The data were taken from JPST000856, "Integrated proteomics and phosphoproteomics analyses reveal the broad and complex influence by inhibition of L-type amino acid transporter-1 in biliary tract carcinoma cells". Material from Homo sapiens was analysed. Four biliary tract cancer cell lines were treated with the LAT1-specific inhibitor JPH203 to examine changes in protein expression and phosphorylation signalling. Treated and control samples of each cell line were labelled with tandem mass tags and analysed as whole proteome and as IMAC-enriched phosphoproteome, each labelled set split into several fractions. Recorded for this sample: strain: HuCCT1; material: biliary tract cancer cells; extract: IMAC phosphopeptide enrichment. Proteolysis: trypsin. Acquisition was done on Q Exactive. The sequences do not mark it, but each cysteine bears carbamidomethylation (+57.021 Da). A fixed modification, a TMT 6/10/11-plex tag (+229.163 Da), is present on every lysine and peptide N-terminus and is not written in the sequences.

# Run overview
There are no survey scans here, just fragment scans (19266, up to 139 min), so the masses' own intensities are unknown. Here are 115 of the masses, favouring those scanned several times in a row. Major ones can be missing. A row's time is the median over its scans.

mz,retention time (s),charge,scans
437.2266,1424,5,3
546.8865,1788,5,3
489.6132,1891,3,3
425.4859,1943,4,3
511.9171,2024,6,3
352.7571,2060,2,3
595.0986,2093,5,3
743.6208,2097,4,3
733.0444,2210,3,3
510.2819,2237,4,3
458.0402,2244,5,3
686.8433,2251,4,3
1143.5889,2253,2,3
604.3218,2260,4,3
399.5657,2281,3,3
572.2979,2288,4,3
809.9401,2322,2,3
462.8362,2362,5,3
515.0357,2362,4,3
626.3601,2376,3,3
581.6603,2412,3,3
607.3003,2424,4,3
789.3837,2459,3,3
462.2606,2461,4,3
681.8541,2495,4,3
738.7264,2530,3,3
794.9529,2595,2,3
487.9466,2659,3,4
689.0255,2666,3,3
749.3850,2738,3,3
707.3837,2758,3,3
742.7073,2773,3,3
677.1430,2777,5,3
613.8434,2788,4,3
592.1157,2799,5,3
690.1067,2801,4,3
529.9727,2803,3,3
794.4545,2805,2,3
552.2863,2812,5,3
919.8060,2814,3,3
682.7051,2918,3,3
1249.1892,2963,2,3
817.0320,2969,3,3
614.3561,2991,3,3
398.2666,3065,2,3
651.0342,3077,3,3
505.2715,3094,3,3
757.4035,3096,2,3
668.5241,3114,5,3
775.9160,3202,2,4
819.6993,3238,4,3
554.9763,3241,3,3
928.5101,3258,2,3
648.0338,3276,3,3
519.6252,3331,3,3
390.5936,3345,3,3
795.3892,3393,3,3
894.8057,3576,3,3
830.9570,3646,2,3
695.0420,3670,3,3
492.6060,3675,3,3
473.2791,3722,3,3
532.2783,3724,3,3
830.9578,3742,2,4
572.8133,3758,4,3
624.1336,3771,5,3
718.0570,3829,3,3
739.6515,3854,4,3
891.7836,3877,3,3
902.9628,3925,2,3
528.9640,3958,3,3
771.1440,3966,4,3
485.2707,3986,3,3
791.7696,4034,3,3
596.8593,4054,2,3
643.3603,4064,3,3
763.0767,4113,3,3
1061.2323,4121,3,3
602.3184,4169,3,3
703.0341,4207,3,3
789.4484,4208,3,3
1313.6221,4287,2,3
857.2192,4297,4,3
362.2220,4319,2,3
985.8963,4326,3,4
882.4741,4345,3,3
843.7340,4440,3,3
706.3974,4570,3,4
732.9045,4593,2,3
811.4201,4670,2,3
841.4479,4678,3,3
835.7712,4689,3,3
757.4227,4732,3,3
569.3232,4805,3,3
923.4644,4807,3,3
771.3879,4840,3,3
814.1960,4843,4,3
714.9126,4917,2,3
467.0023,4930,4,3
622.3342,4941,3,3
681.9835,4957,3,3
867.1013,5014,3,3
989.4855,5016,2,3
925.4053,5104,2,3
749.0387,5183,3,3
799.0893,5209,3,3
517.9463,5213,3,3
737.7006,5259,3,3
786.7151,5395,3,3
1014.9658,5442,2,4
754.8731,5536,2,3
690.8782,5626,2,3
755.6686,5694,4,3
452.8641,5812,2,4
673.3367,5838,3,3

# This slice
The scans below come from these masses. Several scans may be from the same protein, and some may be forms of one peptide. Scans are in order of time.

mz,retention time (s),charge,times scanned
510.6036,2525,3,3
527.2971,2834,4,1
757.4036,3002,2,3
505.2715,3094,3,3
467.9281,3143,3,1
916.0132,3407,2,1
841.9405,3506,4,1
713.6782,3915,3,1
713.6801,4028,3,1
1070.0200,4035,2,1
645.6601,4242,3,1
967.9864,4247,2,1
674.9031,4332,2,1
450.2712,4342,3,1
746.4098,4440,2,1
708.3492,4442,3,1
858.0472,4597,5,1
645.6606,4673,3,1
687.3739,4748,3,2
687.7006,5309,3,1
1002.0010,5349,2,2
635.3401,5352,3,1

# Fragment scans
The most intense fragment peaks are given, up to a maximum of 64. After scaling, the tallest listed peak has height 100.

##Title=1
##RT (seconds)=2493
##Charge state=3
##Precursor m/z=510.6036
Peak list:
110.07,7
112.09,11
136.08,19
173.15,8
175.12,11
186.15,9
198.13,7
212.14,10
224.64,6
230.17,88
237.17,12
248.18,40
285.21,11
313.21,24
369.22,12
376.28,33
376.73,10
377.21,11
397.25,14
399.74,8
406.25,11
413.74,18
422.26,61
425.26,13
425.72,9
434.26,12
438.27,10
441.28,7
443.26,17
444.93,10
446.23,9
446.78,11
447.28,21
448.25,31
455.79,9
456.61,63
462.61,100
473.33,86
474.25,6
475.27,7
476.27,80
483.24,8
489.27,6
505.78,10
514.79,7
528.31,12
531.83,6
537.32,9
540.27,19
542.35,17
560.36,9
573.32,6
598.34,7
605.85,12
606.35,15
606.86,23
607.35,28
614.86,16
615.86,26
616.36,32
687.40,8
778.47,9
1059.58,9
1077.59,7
Possible sequences:
1. M(ox)YPPRS(ph)PK | 0.98
Assignments:
376.28,y1
473.33,y2
237.17,y2 2+
377.21,b1
540.27,b2
542.35,y3-H3PO4
446.78,y6-H3PO4 2+
528.31,y7-H3PO4 2+
476.27,b2-CH4SO
573.32,b3-CH4SO
489.27,precursor-CH4SO 3+
112.09,imm. R-NH3
136.08,imm. Y
230.17,cleaved tag

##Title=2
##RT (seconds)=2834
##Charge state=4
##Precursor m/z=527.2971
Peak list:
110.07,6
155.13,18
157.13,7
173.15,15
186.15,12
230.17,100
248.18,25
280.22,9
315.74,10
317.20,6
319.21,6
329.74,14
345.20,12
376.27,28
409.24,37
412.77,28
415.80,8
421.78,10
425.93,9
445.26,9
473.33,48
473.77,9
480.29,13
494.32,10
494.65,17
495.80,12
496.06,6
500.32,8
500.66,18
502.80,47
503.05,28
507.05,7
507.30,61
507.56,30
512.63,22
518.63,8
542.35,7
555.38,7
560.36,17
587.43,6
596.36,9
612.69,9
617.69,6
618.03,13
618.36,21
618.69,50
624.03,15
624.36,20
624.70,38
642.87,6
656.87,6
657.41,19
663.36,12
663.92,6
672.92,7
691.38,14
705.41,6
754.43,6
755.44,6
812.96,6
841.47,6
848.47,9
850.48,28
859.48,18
Possible sequences:
1. DKDEKYS(ph)PK | 0.95
Assignments:
376.27,y1
473.33,y2
345.20,b1
409.24,b3 2+
473.77,b4 2+
542.35,y3-H3PO4
705.41,y4-H3PO4
596.36,y6-H3PO4 2+
317.20,a1
502.80,precursor-H3PO4 4+
230.17,cleaved tag
503.05,precursor-H3PO4 4+ M+1

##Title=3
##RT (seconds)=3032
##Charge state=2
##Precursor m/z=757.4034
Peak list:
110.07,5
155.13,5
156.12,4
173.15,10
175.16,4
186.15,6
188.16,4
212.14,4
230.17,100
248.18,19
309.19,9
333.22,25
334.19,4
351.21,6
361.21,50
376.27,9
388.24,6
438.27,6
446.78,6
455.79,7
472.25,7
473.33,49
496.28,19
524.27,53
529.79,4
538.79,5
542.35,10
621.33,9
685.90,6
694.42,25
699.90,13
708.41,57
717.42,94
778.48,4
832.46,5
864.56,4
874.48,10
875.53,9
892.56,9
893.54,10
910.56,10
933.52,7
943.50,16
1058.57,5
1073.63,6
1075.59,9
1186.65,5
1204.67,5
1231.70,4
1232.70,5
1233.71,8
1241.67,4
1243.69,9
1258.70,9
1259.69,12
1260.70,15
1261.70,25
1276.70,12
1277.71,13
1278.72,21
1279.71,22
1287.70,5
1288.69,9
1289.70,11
Relative to scan 1, the neutral mass is about 16.00 Da lighter. Recurring here: scan 1's y1 and y2. Moved by the same mass: that scan's b1 to 361.21, b2 to 524.27.
Possible sequences:
1. MYPPRS(ph)PK | 0.99
Assignments:
376.27,y1
473.33,y2
361.21,b1
524.27,b2
621.33,b3
874.48,b5
542.35,y3-H3PO4
892.56,y6-H3PO4
446.78,y6-H3PO4 2+
943.50,b6-H3PO4
472.25,b6-H3PO4 2+
333.22,a1
496.28,a2
708.41,precursor-H3PO4 2+
351.21,int PPR
230.17,cleaved tag

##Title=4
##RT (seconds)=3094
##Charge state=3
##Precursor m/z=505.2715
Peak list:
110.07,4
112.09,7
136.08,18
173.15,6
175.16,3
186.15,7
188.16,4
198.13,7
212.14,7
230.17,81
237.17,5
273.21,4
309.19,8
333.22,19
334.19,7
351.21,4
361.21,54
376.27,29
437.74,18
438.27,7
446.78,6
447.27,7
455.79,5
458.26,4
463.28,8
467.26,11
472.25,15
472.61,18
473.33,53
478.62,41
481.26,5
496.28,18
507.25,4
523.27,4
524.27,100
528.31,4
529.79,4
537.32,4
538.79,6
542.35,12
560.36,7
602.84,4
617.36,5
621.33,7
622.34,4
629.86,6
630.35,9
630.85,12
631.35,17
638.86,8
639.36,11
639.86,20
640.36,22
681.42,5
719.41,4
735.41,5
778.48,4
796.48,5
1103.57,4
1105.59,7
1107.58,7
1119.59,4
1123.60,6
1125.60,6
Same neutral mass as scan 3, in a different charge state. Recurring here: scan 3's b1, b2, b3, y1 and y2.
Possible sequences:
1. MYPPRS(ph)PK | 0.99
Assignments:
376.27,y1
473.33,y2
237.17,y2 2+
361.21,b1
524.27,b2
621.33,b3
437.74,b5 2+
542.35,y3-H3PO4
446.78,y6-H3PO4 2+
528.31,y7-H3PO4 2+
472.25,b6-H3PO4 2+
333.22,a1
496.28,a2
472.61,precursor-H3PO4 3+
351.21,int PPR
112.09,imm. R-NH3
136.08,imm. Y
230.17,cleaved tag

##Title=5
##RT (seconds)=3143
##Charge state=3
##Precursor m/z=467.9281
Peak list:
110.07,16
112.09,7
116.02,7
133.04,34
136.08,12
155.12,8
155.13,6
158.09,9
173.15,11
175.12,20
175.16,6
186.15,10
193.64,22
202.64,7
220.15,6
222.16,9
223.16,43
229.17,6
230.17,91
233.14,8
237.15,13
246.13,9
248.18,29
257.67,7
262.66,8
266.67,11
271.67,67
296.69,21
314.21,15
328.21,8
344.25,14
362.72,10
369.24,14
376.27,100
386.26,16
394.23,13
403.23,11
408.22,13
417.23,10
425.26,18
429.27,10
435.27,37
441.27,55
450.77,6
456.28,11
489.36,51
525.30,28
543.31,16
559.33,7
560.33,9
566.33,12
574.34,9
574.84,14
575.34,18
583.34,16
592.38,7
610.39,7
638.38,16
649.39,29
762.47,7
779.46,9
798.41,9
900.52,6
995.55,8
Possible sequences:
1. RSS(ph)LCLK | 0.98
Assignments:
376.27,y1
489.36,y2
649.39,y3
762.47,y4
193.64,b1 2+
237.15,b2 2+
456.28,b2-NH3
271.67,b3-H3PO4 2+
328.21,b4-H3PO4 2+
408.22,b5-H3PO4 2+
435.27,precursor-H3PO4 3+
112.09,imm. R-NH3
133.04,imm. C(cam)
230.17,cleaved tag

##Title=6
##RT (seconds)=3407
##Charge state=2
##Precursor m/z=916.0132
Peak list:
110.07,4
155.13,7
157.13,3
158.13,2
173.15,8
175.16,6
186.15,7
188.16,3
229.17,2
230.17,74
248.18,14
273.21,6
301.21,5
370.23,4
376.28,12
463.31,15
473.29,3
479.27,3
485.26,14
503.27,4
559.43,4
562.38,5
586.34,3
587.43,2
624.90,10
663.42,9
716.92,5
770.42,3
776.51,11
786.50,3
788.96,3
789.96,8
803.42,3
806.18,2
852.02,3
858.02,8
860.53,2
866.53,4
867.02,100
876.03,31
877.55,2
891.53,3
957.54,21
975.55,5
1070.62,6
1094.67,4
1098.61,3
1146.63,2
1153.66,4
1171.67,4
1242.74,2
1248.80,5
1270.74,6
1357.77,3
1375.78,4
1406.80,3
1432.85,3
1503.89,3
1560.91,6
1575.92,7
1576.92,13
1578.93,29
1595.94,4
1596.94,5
Possible sequences:
1. AS(ph)DKDITVSK | 0.99
Assignments:
376.28,y1
463.31,y2
562.38,y3
663.42,y4
776.51,y5
891.53,y6
1248.80,y7
624.90,y7 2+
301.21,b1
1432.85,y9-H3PO4
716.92,y9-H3PO4 2+
370.23,b2-H3PO4
485.26,b3-H3PO4
957.54,b5-H3PO4
479.27,b5-H3PO4 2+
1070.62,b6-H3PO4
1171.67,b7-H3PO4
586.34,b7-H3PO4 2+
1270.74,b8-H3PO4
1357.77,b9-H3PO4
273.21,a1
867.02,precursor-H3PO4 2+
473.29,int DK
230.17,cleaved tag

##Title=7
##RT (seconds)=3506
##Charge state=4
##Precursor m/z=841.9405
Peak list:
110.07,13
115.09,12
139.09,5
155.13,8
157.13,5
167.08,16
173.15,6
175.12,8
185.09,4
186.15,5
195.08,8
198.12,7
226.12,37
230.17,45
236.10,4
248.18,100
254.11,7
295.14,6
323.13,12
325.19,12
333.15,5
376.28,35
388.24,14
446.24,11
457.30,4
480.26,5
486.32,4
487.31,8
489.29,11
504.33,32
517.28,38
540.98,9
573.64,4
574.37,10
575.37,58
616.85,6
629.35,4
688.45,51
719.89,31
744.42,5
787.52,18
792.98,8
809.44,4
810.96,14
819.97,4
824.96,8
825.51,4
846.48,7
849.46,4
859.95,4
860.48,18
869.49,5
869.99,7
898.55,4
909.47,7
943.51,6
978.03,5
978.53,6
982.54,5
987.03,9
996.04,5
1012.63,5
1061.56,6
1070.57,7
Possible sequences: no reliable match

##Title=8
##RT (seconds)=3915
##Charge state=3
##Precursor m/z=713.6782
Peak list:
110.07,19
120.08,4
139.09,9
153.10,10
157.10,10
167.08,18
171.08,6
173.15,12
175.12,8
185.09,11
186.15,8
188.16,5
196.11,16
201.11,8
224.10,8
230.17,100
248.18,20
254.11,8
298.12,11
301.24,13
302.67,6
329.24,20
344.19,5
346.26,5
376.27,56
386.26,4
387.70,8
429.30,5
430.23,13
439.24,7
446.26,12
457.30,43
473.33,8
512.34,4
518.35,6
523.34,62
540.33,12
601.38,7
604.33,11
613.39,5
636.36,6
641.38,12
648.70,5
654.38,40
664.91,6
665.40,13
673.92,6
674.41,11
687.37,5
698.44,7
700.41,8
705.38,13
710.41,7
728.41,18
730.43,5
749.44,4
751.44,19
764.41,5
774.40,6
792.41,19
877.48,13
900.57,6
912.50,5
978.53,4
Possible sequences:
1. VQM(ox)TSPSSTGS(ph)PMFK | 0.95
Assignments:
376.27,y1
523.34,y2
654.38,y3
751.44,y4
329.24,b1
457.30,b2
604.33,b3
705.38,b4
792.41,b5
877.48,y6-H3PO4
439.24,y6-H3PO4 2+
978.53,y7-H3PO4
540.33,b3-CH4SO
641.38,b4-CH4SO
687.37,b4-H2O
728.41,b5-CH4SO
774.40,b5-H2O
912.50,b7-CH4SO
301.24,a1
429.30,a2
764.41,a5
157.10,int SP-CO
167.08,int SP-H2O
185.09,int SP
120.08,imm. F
230.17,cleaved tag

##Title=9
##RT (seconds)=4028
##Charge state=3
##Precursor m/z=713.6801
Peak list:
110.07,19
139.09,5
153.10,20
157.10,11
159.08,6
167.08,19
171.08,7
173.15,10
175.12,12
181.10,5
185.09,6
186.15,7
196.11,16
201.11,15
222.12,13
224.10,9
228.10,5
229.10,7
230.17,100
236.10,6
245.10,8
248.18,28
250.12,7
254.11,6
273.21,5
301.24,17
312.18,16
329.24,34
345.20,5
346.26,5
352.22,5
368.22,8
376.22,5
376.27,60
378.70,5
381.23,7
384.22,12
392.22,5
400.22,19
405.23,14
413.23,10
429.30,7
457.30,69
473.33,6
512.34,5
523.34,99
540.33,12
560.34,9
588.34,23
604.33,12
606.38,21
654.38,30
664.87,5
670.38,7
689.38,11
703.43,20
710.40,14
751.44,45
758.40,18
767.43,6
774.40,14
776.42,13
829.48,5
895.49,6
Possible sequences:
1. VQMTSPSSTGS(ph)PM(ox)FK | 0.50
2. VQMTSPSS(ph)TGSPM(ox)FK | 0.15
3. VQMTSPSST(ph)GSPM(ox)FK | 0.15
4. VQMTSPS(ph)STGSPM(ox)FK | 0.15
Too few site-determining ions to place the modification firmly.
Assignments, taking the likeliest candidate:
376.27,y1
523.34,y2
670.38,y3
767.43,y4
384.22,y4 2+
329.24,b1
457.30,b2
588.34,b3
689.38,b4
776.42,b5
606.38,y3-CH4SO
703.43,y4-CH4SO
352.22,y4-CH4SO 2+
758.40,b5-H2O
301.24,a1
429.30,a2
560.34,a3
230.17,cleaved tag

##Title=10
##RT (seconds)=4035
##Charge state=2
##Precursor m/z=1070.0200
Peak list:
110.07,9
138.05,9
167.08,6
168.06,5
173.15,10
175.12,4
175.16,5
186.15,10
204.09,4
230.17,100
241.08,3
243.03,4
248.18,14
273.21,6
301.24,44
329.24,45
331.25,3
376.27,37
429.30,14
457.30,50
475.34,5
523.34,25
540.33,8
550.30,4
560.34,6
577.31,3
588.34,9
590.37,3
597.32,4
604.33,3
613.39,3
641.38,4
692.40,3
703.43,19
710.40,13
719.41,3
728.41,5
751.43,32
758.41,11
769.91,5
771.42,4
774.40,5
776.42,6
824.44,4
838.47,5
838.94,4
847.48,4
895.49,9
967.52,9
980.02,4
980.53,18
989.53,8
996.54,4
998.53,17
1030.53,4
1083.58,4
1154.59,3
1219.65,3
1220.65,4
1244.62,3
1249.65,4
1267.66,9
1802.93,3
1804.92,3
Same neutral mass as scan 8, at another charge, but 2 min later. A modification may sit on another residue here, which would move the fragments between the two sites. The peaks in common include scan 8's b1, b2, b3, y1, y2 and y4.
Possible sequences:
1. VQM(ox)TS(ph)PSSTGSPMFK | 0.70
2. VQM(ox)T(ph)SPSSTGSPMFK | 0.30
Too few site-determining ions to place the modification firmly.
Assignments, taking the likeliest candidate:
376.27,y1
523.34,y2
751.43,y4
838.47,y5
895.49,y6
996.54,y7
1083.58,y8
1267.66,y10
329.24,b1
457.30,b2
604.33,b3
1249.65,y10-H2O
540.33,b3-CH4SO
641.38,b4-CH4SO
774.40,b5-H3PO4
301.24,a1
429.30,a2
230.17,cleaved tag

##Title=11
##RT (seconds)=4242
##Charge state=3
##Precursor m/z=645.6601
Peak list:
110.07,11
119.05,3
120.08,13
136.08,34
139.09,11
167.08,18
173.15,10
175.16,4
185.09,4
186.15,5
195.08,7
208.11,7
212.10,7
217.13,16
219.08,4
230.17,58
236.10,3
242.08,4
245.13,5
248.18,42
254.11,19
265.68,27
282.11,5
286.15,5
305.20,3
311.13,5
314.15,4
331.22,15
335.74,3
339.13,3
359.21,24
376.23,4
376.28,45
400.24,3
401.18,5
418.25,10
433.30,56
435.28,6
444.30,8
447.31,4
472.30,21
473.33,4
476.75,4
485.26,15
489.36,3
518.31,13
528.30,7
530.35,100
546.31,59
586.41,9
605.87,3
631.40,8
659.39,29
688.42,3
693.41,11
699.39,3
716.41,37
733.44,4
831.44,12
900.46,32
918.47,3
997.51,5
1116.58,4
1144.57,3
Possible sequences:
1. TSQLGDS(ph)PFYPGK | 0.99
Assignments:
376.28,y1
433.30,y2
530.35,y3
265.68,y3 2+
693.41,y4
331.22,b1
418.25,b2
546.31,b3
659.39,b4
716.41,b5
831.44,b6
400.24,b2-H2O
528.30,b3-H2O
699.39,b5-NH3
900.46,b7-H3PO4
997.51,b8-H3PO4
1144.57,b9-H3PO4
518.31,a3
631.40,a4
688.42,a5
217.13,int PF-CO
245.13,int PF
120.08,imm. F
136.08,imm. Y
230.17,cleaved tag

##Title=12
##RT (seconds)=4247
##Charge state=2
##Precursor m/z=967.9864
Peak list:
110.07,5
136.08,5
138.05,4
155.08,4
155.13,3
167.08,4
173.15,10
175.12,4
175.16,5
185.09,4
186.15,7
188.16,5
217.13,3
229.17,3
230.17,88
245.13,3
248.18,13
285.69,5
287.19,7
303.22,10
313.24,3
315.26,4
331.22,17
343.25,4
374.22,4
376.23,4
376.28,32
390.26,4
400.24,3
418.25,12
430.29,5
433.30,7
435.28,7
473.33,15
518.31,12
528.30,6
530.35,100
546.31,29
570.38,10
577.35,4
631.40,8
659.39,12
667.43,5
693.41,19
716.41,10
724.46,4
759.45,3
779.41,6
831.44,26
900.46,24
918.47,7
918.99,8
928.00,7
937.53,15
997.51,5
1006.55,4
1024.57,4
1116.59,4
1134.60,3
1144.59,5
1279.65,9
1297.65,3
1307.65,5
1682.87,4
Same neutral mass as scan 11, in a different charge state and at about the same time. Recurring here: scan 11's b3, b4, b5, b6, y1, y2, y3 and y4.
Possible sequences:
1. TSQLGDS(ph)PFYPGK | 0.99
Assignments:
376.28,y1
433.30,y2
530.35,y3
693.41,y4
937.53,y6
331.22,b1
418.25,b2
546.31,b3
659.39,b4
716.41,b5
831.44,b6
1006.55,y7-H3PO4
400.24,b2-H2O
528.30,b3-H2O
900.46,b7-H3PO4
997.51,b8-H3PO4
1144.59,b9-H3PO4
1307.65,b10-H3PO4
303.22,a1
390.26,a2
518.31,a3
631.40,a4
918.99,precursor-H3PO4 2+
155.08,int PG
217.13,int PF-CO
245.13,int PF
136.08,imm. Y
230.17,cleaved tag

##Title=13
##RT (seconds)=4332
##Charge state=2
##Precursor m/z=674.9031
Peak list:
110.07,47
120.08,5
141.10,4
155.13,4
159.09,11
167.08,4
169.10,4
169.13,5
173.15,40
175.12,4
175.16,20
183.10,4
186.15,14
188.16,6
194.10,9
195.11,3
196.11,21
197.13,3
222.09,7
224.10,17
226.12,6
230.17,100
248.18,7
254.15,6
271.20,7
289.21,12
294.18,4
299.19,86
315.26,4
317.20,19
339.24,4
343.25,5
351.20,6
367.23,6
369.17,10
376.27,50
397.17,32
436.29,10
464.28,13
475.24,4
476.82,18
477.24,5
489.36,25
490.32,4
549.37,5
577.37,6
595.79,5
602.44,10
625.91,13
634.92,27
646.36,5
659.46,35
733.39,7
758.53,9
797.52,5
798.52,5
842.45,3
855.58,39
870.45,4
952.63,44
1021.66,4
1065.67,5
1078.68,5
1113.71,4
Possible sequences:
1. S(ph)PPVGLIK | 0.99
Assignments:
376.27,y1
489.36,y2
602.44,y3
659.46,y4
758.53,y5
855.58,y6
952.63,y7
476.82,y7 2+
397.17,b1
369.17,a1
625.91,precursor-H3PO4 2+
254.15,int PVG
294.18,int PPV
351.20,int PPVG
367.23,int PVGL
464.28,int PPVGL
577.37,int PPVGLI
230.17,cleaved tag

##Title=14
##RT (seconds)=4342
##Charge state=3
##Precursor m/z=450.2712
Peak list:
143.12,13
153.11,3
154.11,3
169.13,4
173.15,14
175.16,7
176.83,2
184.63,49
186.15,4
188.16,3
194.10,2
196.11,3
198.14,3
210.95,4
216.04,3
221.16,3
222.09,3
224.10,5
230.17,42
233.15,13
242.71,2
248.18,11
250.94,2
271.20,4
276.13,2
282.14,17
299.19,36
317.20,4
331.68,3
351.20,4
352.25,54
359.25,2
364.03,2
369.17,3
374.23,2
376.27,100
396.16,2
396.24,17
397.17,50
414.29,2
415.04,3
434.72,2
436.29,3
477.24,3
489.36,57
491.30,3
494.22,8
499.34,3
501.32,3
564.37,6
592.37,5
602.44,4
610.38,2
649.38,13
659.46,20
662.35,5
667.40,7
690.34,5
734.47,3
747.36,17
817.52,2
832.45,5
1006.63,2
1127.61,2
Same neutral mass as scan 13, at another charge and at about the same time. Recurring here: that scan's b1, y1, y2, y3 and y4.
Possible sequences:
1. S(ph)PPVGLIK | 0.99
Assignments:
376.27,y1
489.36,y2
602.44,y3
659.46,y4
397.17,b1
494.22,b2
690.34,b4
747.36,b5
359.25,y1-NH3
396.24,b2-H3PO4
592.37,b4-H3PO4
649.38,b5-H3PO4
369.17,a1
662.35,a4
351.20,int PPVG
230.17,cleaved tag

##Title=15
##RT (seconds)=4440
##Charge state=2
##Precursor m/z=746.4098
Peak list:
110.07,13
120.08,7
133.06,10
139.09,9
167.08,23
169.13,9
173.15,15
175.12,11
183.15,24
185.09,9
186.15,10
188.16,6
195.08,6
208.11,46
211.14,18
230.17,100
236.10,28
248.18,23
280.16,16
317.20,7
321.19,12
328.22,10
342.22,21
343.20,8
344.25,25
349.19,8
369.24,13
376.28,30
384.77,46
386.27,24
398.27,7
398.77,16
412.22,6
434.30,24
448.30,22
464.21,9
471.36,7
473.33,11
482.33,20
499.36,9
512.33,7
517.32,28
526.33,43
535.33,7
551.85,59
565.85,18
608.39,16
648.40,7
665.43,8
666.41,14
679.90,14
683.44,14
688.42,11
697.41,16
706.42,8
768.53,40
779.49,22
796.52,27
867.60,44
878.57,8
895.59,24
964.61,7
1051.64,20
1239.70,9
Possible sequences:
1. RIPSIVSS(ph)PLN | 0.90
2. RIPSIVS(ph)SPLN | 0.05
Too few site-determining ions to place the modification firmly.
Assignments, taking the likeliest candidate:
133.06,y1
343.20,y3
386.27,b1
499.36,b2
683.44,b4
796.52,b5
398.77,b5 2+
895.59,b6
448.30,b6 2+
412.22,y4-H3PO4
482.33,b2-NH3
665.43,b4-H2O
666.41,b4-NH3
779.49,b5-NH3
878.57,b6-NH3
964.61,b7-H2O
1051.64,b8-H3PO4
526.33,b8-H3PO4 2+
471.36,a2
768.53,a5
867.60,a6
697.41,precursor-H3PO4 2+
230.17,cleaved tag

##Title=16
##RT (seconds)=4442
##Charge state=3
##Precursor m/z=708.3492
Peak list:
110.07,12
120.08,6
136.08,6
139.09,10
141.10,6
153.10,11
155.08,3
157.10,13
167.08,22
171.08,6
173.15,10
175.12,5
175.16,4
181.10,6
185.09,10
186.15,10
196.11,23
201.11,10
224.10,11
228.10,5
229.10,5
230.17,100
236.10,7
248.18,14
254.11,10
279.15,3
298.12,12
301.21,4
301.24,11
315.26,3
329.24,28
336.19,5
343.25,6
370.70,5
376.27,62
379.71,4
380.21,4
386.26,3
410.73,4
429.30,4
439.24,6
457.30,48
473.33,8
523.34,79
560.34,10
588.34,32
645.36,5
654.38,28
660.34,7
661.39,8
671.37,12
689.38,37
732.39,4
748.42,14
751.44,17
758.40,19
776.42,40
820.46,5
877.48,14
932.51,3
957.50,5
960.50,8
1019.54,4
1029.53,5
Against scan 8, this peptide measures about 15.99 Da lighter. Recurring here: that scan's b1, b2, y1, y2, y3 and y4. Shifted by that mass: that scan's b3 to 588.34, b4 to 689.38, b5 to 776.42.
Possible sequences:
1. VQMTSPSSTGS(ph)PMFK | 0.99
Assignments:
376.27,y1
523.34,y2
654.38,y3
751.44,y4
329.24,b1
457.30,b2
588.34,b3
689.38,b4
776.42,b5
960.50,b7
820.46,y5-H3PO4
410.73,y5-H3PO4 2+
877.48,y6-H3PO4
439.24,y6-H3PO4 2+
671.37,b4-H2O
758.40,b5-H2O
1029.53,b8-H2O
301.24,a1
429.30,a2
560.34,a3
661.39,a4
748.42,a5
932.51,a7
157.10,int SP-CO
167.08,int SP-H2O
185.09,int SP
201.11,int PM-CO
229.10,int PM
120.08,imm. F
230.17,cleaved tag

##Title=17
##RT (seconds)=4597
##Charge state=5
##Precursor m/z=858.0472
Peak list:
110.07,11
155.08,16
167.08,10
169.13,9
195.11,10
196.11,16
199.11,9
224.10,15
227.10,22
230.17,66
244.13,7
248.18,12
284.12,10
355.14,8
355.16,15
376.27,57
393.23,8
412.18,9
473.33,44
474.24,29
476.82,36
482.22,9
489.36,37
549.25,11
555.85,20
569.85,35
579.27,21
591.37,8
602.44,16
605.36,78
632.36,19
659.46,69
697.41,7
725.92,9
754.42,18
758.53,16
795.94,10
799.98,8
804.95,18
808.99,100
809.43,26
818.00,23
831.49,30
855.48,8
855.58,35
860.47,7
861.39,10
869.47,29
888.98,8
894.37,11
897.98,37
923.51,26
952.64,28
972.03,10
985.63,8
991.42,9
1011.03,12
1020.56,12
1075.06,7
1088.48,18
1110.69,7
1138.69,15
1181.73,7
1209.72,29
Against scan 14, the neutral mass is about 2937.41 Da heavier. Recurring here: scan 14's y1, y2, y3 and y4.
Possible sequences:
1. EDKPPLAPSGGTEGPEQPPPPCPSQTGS(ph)PPVGLIK | 0.60
2. EDKPPLAPSGGTEGPEQPPPPCPSQT(ph)GSPPVGLIK | 0.25
3. EDKPPLAPSGGTEGPEQPPPPCPS(ph)QTGSPPVGLIK | 0.15
Too few site-determining ions to place the modification firmly.
Assignments, taking the likeliest candidate:
376.27,y1
489.36,y2
602.44,y3
659.46,y4
758.53,y5
855.58,y6
952.64,y7
476.82,y7 2+
474.24,b2
831.49,b3
1138.69,b6
569.85,b6 2+
1209.72,b7
605.36,b7 2+
697.41,b9 2+
725.92,b10 2+
754.42,b11 2+
804.95,b12 2+
869.47,b13 2+
897.98,b14 2+
1011.03,b16 2+
1075.06,b17 2+
923.51,y16-H3PO4 2+
972.03,y17-H3PO4 2+
1020.56,y18-H3PO4 2+
795.94,b12-H2O 2+
860.47,b13-H2O 2+
888.98,b14-H2O 2+
1110.69,a6
1181.73,a7
155.08,int GP
195.11,int PP
199.11,int PE-CO
227.10,int PE
284.12,int EGP
355.14,int PPC
355.16,int PEQ
412.18,int GPEQ
549.25,int PPPPC
230.17,cleaved tag

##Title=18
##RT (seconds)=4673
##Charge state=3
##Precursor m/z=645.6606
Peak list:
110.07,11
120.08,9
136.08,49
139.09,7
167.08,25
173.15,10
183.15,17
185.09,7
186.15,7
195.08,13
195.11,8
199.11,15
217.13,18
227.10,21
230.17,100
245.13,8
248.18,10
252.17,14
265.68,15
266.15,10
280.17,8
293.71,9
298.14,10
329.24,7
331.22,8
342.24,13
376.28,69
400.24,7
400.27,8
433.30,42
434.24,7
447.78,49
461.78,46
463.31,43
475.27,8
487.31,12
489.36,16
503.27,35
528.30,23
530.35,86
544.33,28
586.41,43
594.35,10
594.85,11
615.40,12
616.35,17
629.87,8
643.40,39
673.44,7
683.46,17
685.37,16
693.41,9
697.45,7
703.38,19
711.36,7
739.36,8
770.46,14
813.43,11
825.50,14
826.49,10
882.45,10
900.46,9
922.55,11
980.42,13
The same precursor as scan 11, but 7 min later. A modification may sit on another residue here, which would move the fragments between the two sites. Recurring here: that scan's b1, y1, y2, y3, y3 2+ and y4.
Possible sequences:
1. TS(ph)QLGDSPFYPGK | 0.98
Assignments:
376.28,y1
433.30,y2
530.35,y3
265.68,y3 2+
693.41,y4
331.22,b1
739.36,b4
400.24,b2-H3PO4
528.30,b3-H3PO4
813.43,b6-H3PO4
900.46,b7-H3PO4
980.42,b7-H2O
711.36,a4
120.08,imm. F
136.08,imm. Y
230.17,cleaved tag

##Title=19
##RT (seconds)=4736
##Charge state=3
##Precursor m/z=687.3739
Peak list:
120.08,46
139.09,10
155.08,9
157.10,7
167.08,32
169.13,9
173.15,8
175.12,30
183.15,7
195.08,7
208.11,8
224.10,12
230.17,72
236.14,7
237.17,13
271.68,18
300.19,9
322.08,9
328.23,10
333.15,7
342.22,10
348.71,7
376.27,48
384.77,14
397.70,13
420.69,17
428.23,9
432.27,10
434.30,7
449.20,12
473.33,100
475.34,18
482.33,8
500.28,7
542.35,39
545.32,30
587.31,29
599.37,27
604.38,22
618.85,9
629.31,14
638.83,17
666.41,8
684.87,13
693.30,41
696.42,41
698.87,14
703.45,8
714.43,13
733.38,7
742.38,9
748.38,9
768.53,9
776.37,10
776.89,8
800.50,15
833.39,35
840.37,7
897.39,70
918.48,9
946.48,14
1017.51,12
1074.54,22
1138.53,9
Possible sequences:
1. RIPSIVSS(ph)PLNSPLDR | 0.55
2. RIPSIVS(ph)SPLNSPLDR | 0.30
Too few site-determining ions to place the modification firmly.
Assignments, taking the likeliest candidate:
175.12,y1
500.28,y4
587.31,y5
342.22,b4 2+
482.33,b2-NH3
666.41,b4-NH3
230.17,cleaved tag

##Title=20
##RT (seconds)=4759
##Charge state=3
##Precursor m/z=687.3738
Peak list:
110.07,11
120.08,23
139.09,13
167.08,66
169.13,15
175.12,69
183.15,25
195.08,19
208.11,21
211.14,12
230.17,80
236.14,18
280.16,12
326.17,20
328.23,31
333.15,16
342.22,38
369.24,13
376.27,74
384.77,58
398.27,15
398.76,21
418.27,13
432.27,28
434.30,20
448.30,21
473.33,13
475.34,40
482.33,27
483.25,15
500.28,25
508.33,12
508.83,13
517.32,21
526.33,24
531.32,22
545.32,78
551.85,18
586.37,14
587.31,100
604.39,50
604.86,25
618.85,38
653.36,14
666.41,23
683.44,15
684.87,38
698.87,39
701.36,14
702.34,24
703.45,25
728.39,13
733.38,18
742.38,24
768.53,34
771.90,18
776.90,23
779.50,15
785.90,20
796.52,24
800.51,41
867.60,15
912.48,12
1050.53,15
Against scan 15, the neutral mass is about 568.29 Da heavier. The peaks in common include that scan's b4, b5, b5 2+ and b6 2+. Moved by the same mass: that scan's y1 to 701.36 (y6 here).
Possible sequences:
1. RIPSIVSS(ph)PLNSPLDR | 0.75
2. RIPSIVS(ph)SPLNSPLDR | 0.20
Too few site-determining ions to place the modification firmly.
Assignments, taking the likeliest candidate:
175.12,y1
500.28,y4
587.31,y5
701.36,y6
683.44,b4
342.22,b4 2+
796.52,b5
398.76,b5 2+
448.30,b6 2+
483.25,y4-NH3
482.33,b2-NH3
666.41,b4-NH3
779.50,b5-NH3
526.33,b8-H3PO4 2+
768.53,a5
326.17,int PLD
230.17,cleaved tag

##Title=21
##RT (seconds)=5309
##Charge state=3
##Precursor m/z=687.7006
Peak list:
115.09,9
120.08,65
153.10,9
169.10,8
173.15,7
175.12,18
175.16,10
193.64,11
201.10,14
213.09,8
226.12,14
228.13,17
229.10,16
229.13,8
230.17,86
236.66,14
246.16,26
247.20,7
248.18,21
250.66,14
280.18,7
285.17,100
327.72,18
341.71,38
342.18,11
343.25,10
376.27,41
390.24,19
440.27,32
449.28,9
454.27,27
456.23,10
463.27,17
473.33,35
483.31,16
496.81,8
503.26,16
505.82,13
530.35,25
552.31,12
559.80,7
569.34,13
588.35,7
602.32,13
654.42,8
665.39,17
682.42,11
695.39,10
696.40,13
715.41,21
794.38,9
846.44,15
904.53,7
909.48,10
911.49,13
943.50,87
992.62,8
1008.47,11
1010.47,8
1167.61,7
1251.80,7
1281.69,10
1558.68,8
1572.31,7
Possible sequences:
1. RNS(ph)LPQIPMLNLEAR | 0.99
Assignments:
175.12,y1
246.16,y2
602.32,y5
715.41,y6
846.44,y7
943.50,y8
1281.69,y11
193.64,b1 2+
250.66,b2 2+
503.26,b6 2+
559.80,b7 2+
229.13,y2-NH3
1167.61,y10-NH3
569.34,b3-H3PO4
285.17,b3-H3PO4 2+
682.42,b4-H3PO4
341.71,b4-H3PO4 2+
390.24,b5-H3PO4 2+
454.27,b6-H3PO4 2+
342.18,int IPM
456.23,int PMLN
230.17,cleaved tag

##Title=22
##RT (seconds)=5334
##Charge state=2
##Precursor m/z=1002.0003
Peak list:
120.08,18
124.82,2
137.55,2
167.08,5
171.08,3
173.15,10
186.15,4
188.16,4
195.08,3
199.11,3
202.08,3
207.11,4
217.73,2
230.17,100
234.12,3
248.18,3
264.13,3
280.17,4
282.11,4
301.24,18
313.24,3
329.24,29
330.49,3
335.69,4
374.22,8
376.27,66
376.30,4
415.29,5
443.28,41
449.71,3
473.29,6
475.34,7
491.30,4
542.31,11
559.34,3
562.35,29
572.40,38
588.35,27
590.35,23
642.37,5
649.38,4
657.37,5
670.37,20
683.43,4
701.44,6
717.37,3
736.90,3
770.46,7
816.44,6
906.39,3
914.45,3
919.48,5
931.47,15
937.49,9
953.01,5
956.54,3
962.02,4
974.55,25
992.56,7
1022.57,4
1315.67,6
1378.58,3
Possible sequences:
1. VNFPEN(deam)GFLS(ph)PDK | 0.90
Assignments:
376.27,y1
491.30,y2
588.35,y3
329.24,b1
443.28,b2
590.35,b3
816.44,b5
931.47,b6
473.29,y2-H2O
657.37,y4-H3PO4
770.46,y5-H3PO4
974.55,y7-H3PO4
1315.67,y10-H3PO4
670.37,b4-NH3
914.45,b6-NH3
301.24,a1
415.29,a2
562.35,a3
953.01,precursor-H3PO4 2+
120.08,imm. F
230.17,cleaved tag

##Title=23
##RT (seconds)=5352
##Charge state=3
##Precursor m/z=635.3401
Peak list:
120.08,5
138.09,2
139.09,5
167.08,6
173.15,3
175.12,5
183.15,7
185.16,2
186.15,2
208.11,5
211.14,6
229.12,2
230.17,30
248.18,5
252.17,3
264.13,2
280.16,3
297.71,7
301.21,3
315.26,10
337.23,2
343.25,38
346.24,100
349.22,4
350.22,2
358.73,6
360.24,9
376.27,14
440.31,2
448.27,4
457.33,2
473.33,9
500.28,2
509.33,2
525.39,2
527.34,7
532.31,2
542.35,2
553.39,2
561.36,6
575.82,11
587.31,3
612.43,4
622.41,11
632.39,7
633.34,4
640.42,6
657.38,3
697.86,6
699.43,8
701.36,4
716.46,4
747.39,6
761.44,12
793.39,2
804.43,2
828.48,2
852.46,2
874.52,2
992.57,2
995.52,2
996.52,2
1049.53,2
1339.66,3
Possible sequences:
1. IPSIVSS(ph)PLNSPLDR | 0.65
2. IPSIVS(ph)SPLNSPLDR | 0.30
Too few site-determining ions to place the modification firmly.
Assignments, taking the likeliest candidate:
175.12,y1
500.28,y4
587.31,y5
701.36,y6
343.25,b1
440.31,b2
527.34,b3
640.42,b4
509.33,b3-H2O
622.41,b4-H2O
315.26,a1
612.43,a4
230.17,cleaved tag

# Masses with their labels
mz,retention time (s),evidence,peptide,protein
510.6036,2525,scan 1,M(ox)YPPRS(ph)PK,ATXN2L
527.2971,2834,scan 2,DKDEKYS(ph)PK,ARID4B
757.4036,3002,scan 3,MYPPRS(ph)PK,ATXN2L
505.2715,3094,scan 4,MYPPRS(ph)PK,ATXN2L
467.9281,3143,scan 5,RSS(ph)LCLK,ARID4B
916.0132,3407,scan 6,AS(ph)DKDITVSK,NUP153
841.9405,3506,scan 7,not assigned,-
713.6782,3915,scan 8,VQM(ox)TSPSSTGS(ph)PMFK,NUP153
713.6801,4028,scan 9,VQMTSPSSTGS(ph)PM(ox)FK (site uncertain),NUP153
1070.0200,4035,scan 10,VQM(ox)TS(ph)PSSTGSPMFK (site uncertain),NUP153
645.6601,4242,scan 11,TSQLGDS(ph)PFYPGK,NUP153
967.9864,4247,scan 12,TSQLGDS(ph)PFYPGK,NUP153
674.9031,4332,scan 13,S(ph)PPVGLIK,ATXN2L
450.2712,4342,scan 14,S(ph)PPVGLIK,ATXN2L
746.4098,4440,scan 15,RIPSIVSS(ph)PLN (site uncertain),NUP153
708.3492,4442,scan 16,VQMTSPSSTGS(ph)PMFK,NUP153
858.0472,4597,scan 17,EDKPPLAPSGGTEGPEQPPPPCPSQTGS(ph)PPVGLIK (site uncertain),ATXN2L
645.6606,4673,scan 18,TS(ph)QLGDSPFYPGK,NUP153
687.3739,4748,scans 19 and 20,RIPSIVSS(ph)PLNSPLDR (site uncertain),NUP153
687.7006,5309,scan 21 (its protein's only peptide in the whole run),RNS(ph)LPQIPMLNLEAR,PTK2B (rests on one peptide)
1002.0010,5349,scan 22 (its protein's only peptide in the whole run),VNFPEN(deam)GFLS(ph)PDK,DNAJA1 (rests on one peptide)
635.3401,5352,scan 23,IPSIVSS(ph)PLNSPLDR (site uncertain),NUP153

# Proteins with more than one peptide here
- Scans 1, 3, 4, 13, 14 and 17: 3 peptides of Ataxin-2-like protein (ATXN2L, Q8WWM7). These scans cover residues 444-451 and 607-641 of its 1075 residues.
- Scans 2 and 5: 2 peptides of AT-rich interactive domain-containing protein 4B (ARID4B, Q4LE39). These scans cover residues 103-109 and 650-658 of its 1312 residues.
- Scans 6, 8, 9, 10, 11, 12, 15, 16, 18, 19, 20 and 23: 6 peptides of Nuclear pore complex protein Nup153 (NUP153, P49790). These scans cover residues 191-200, 251-263, 327-342 and 512-526 of its 1475 residues.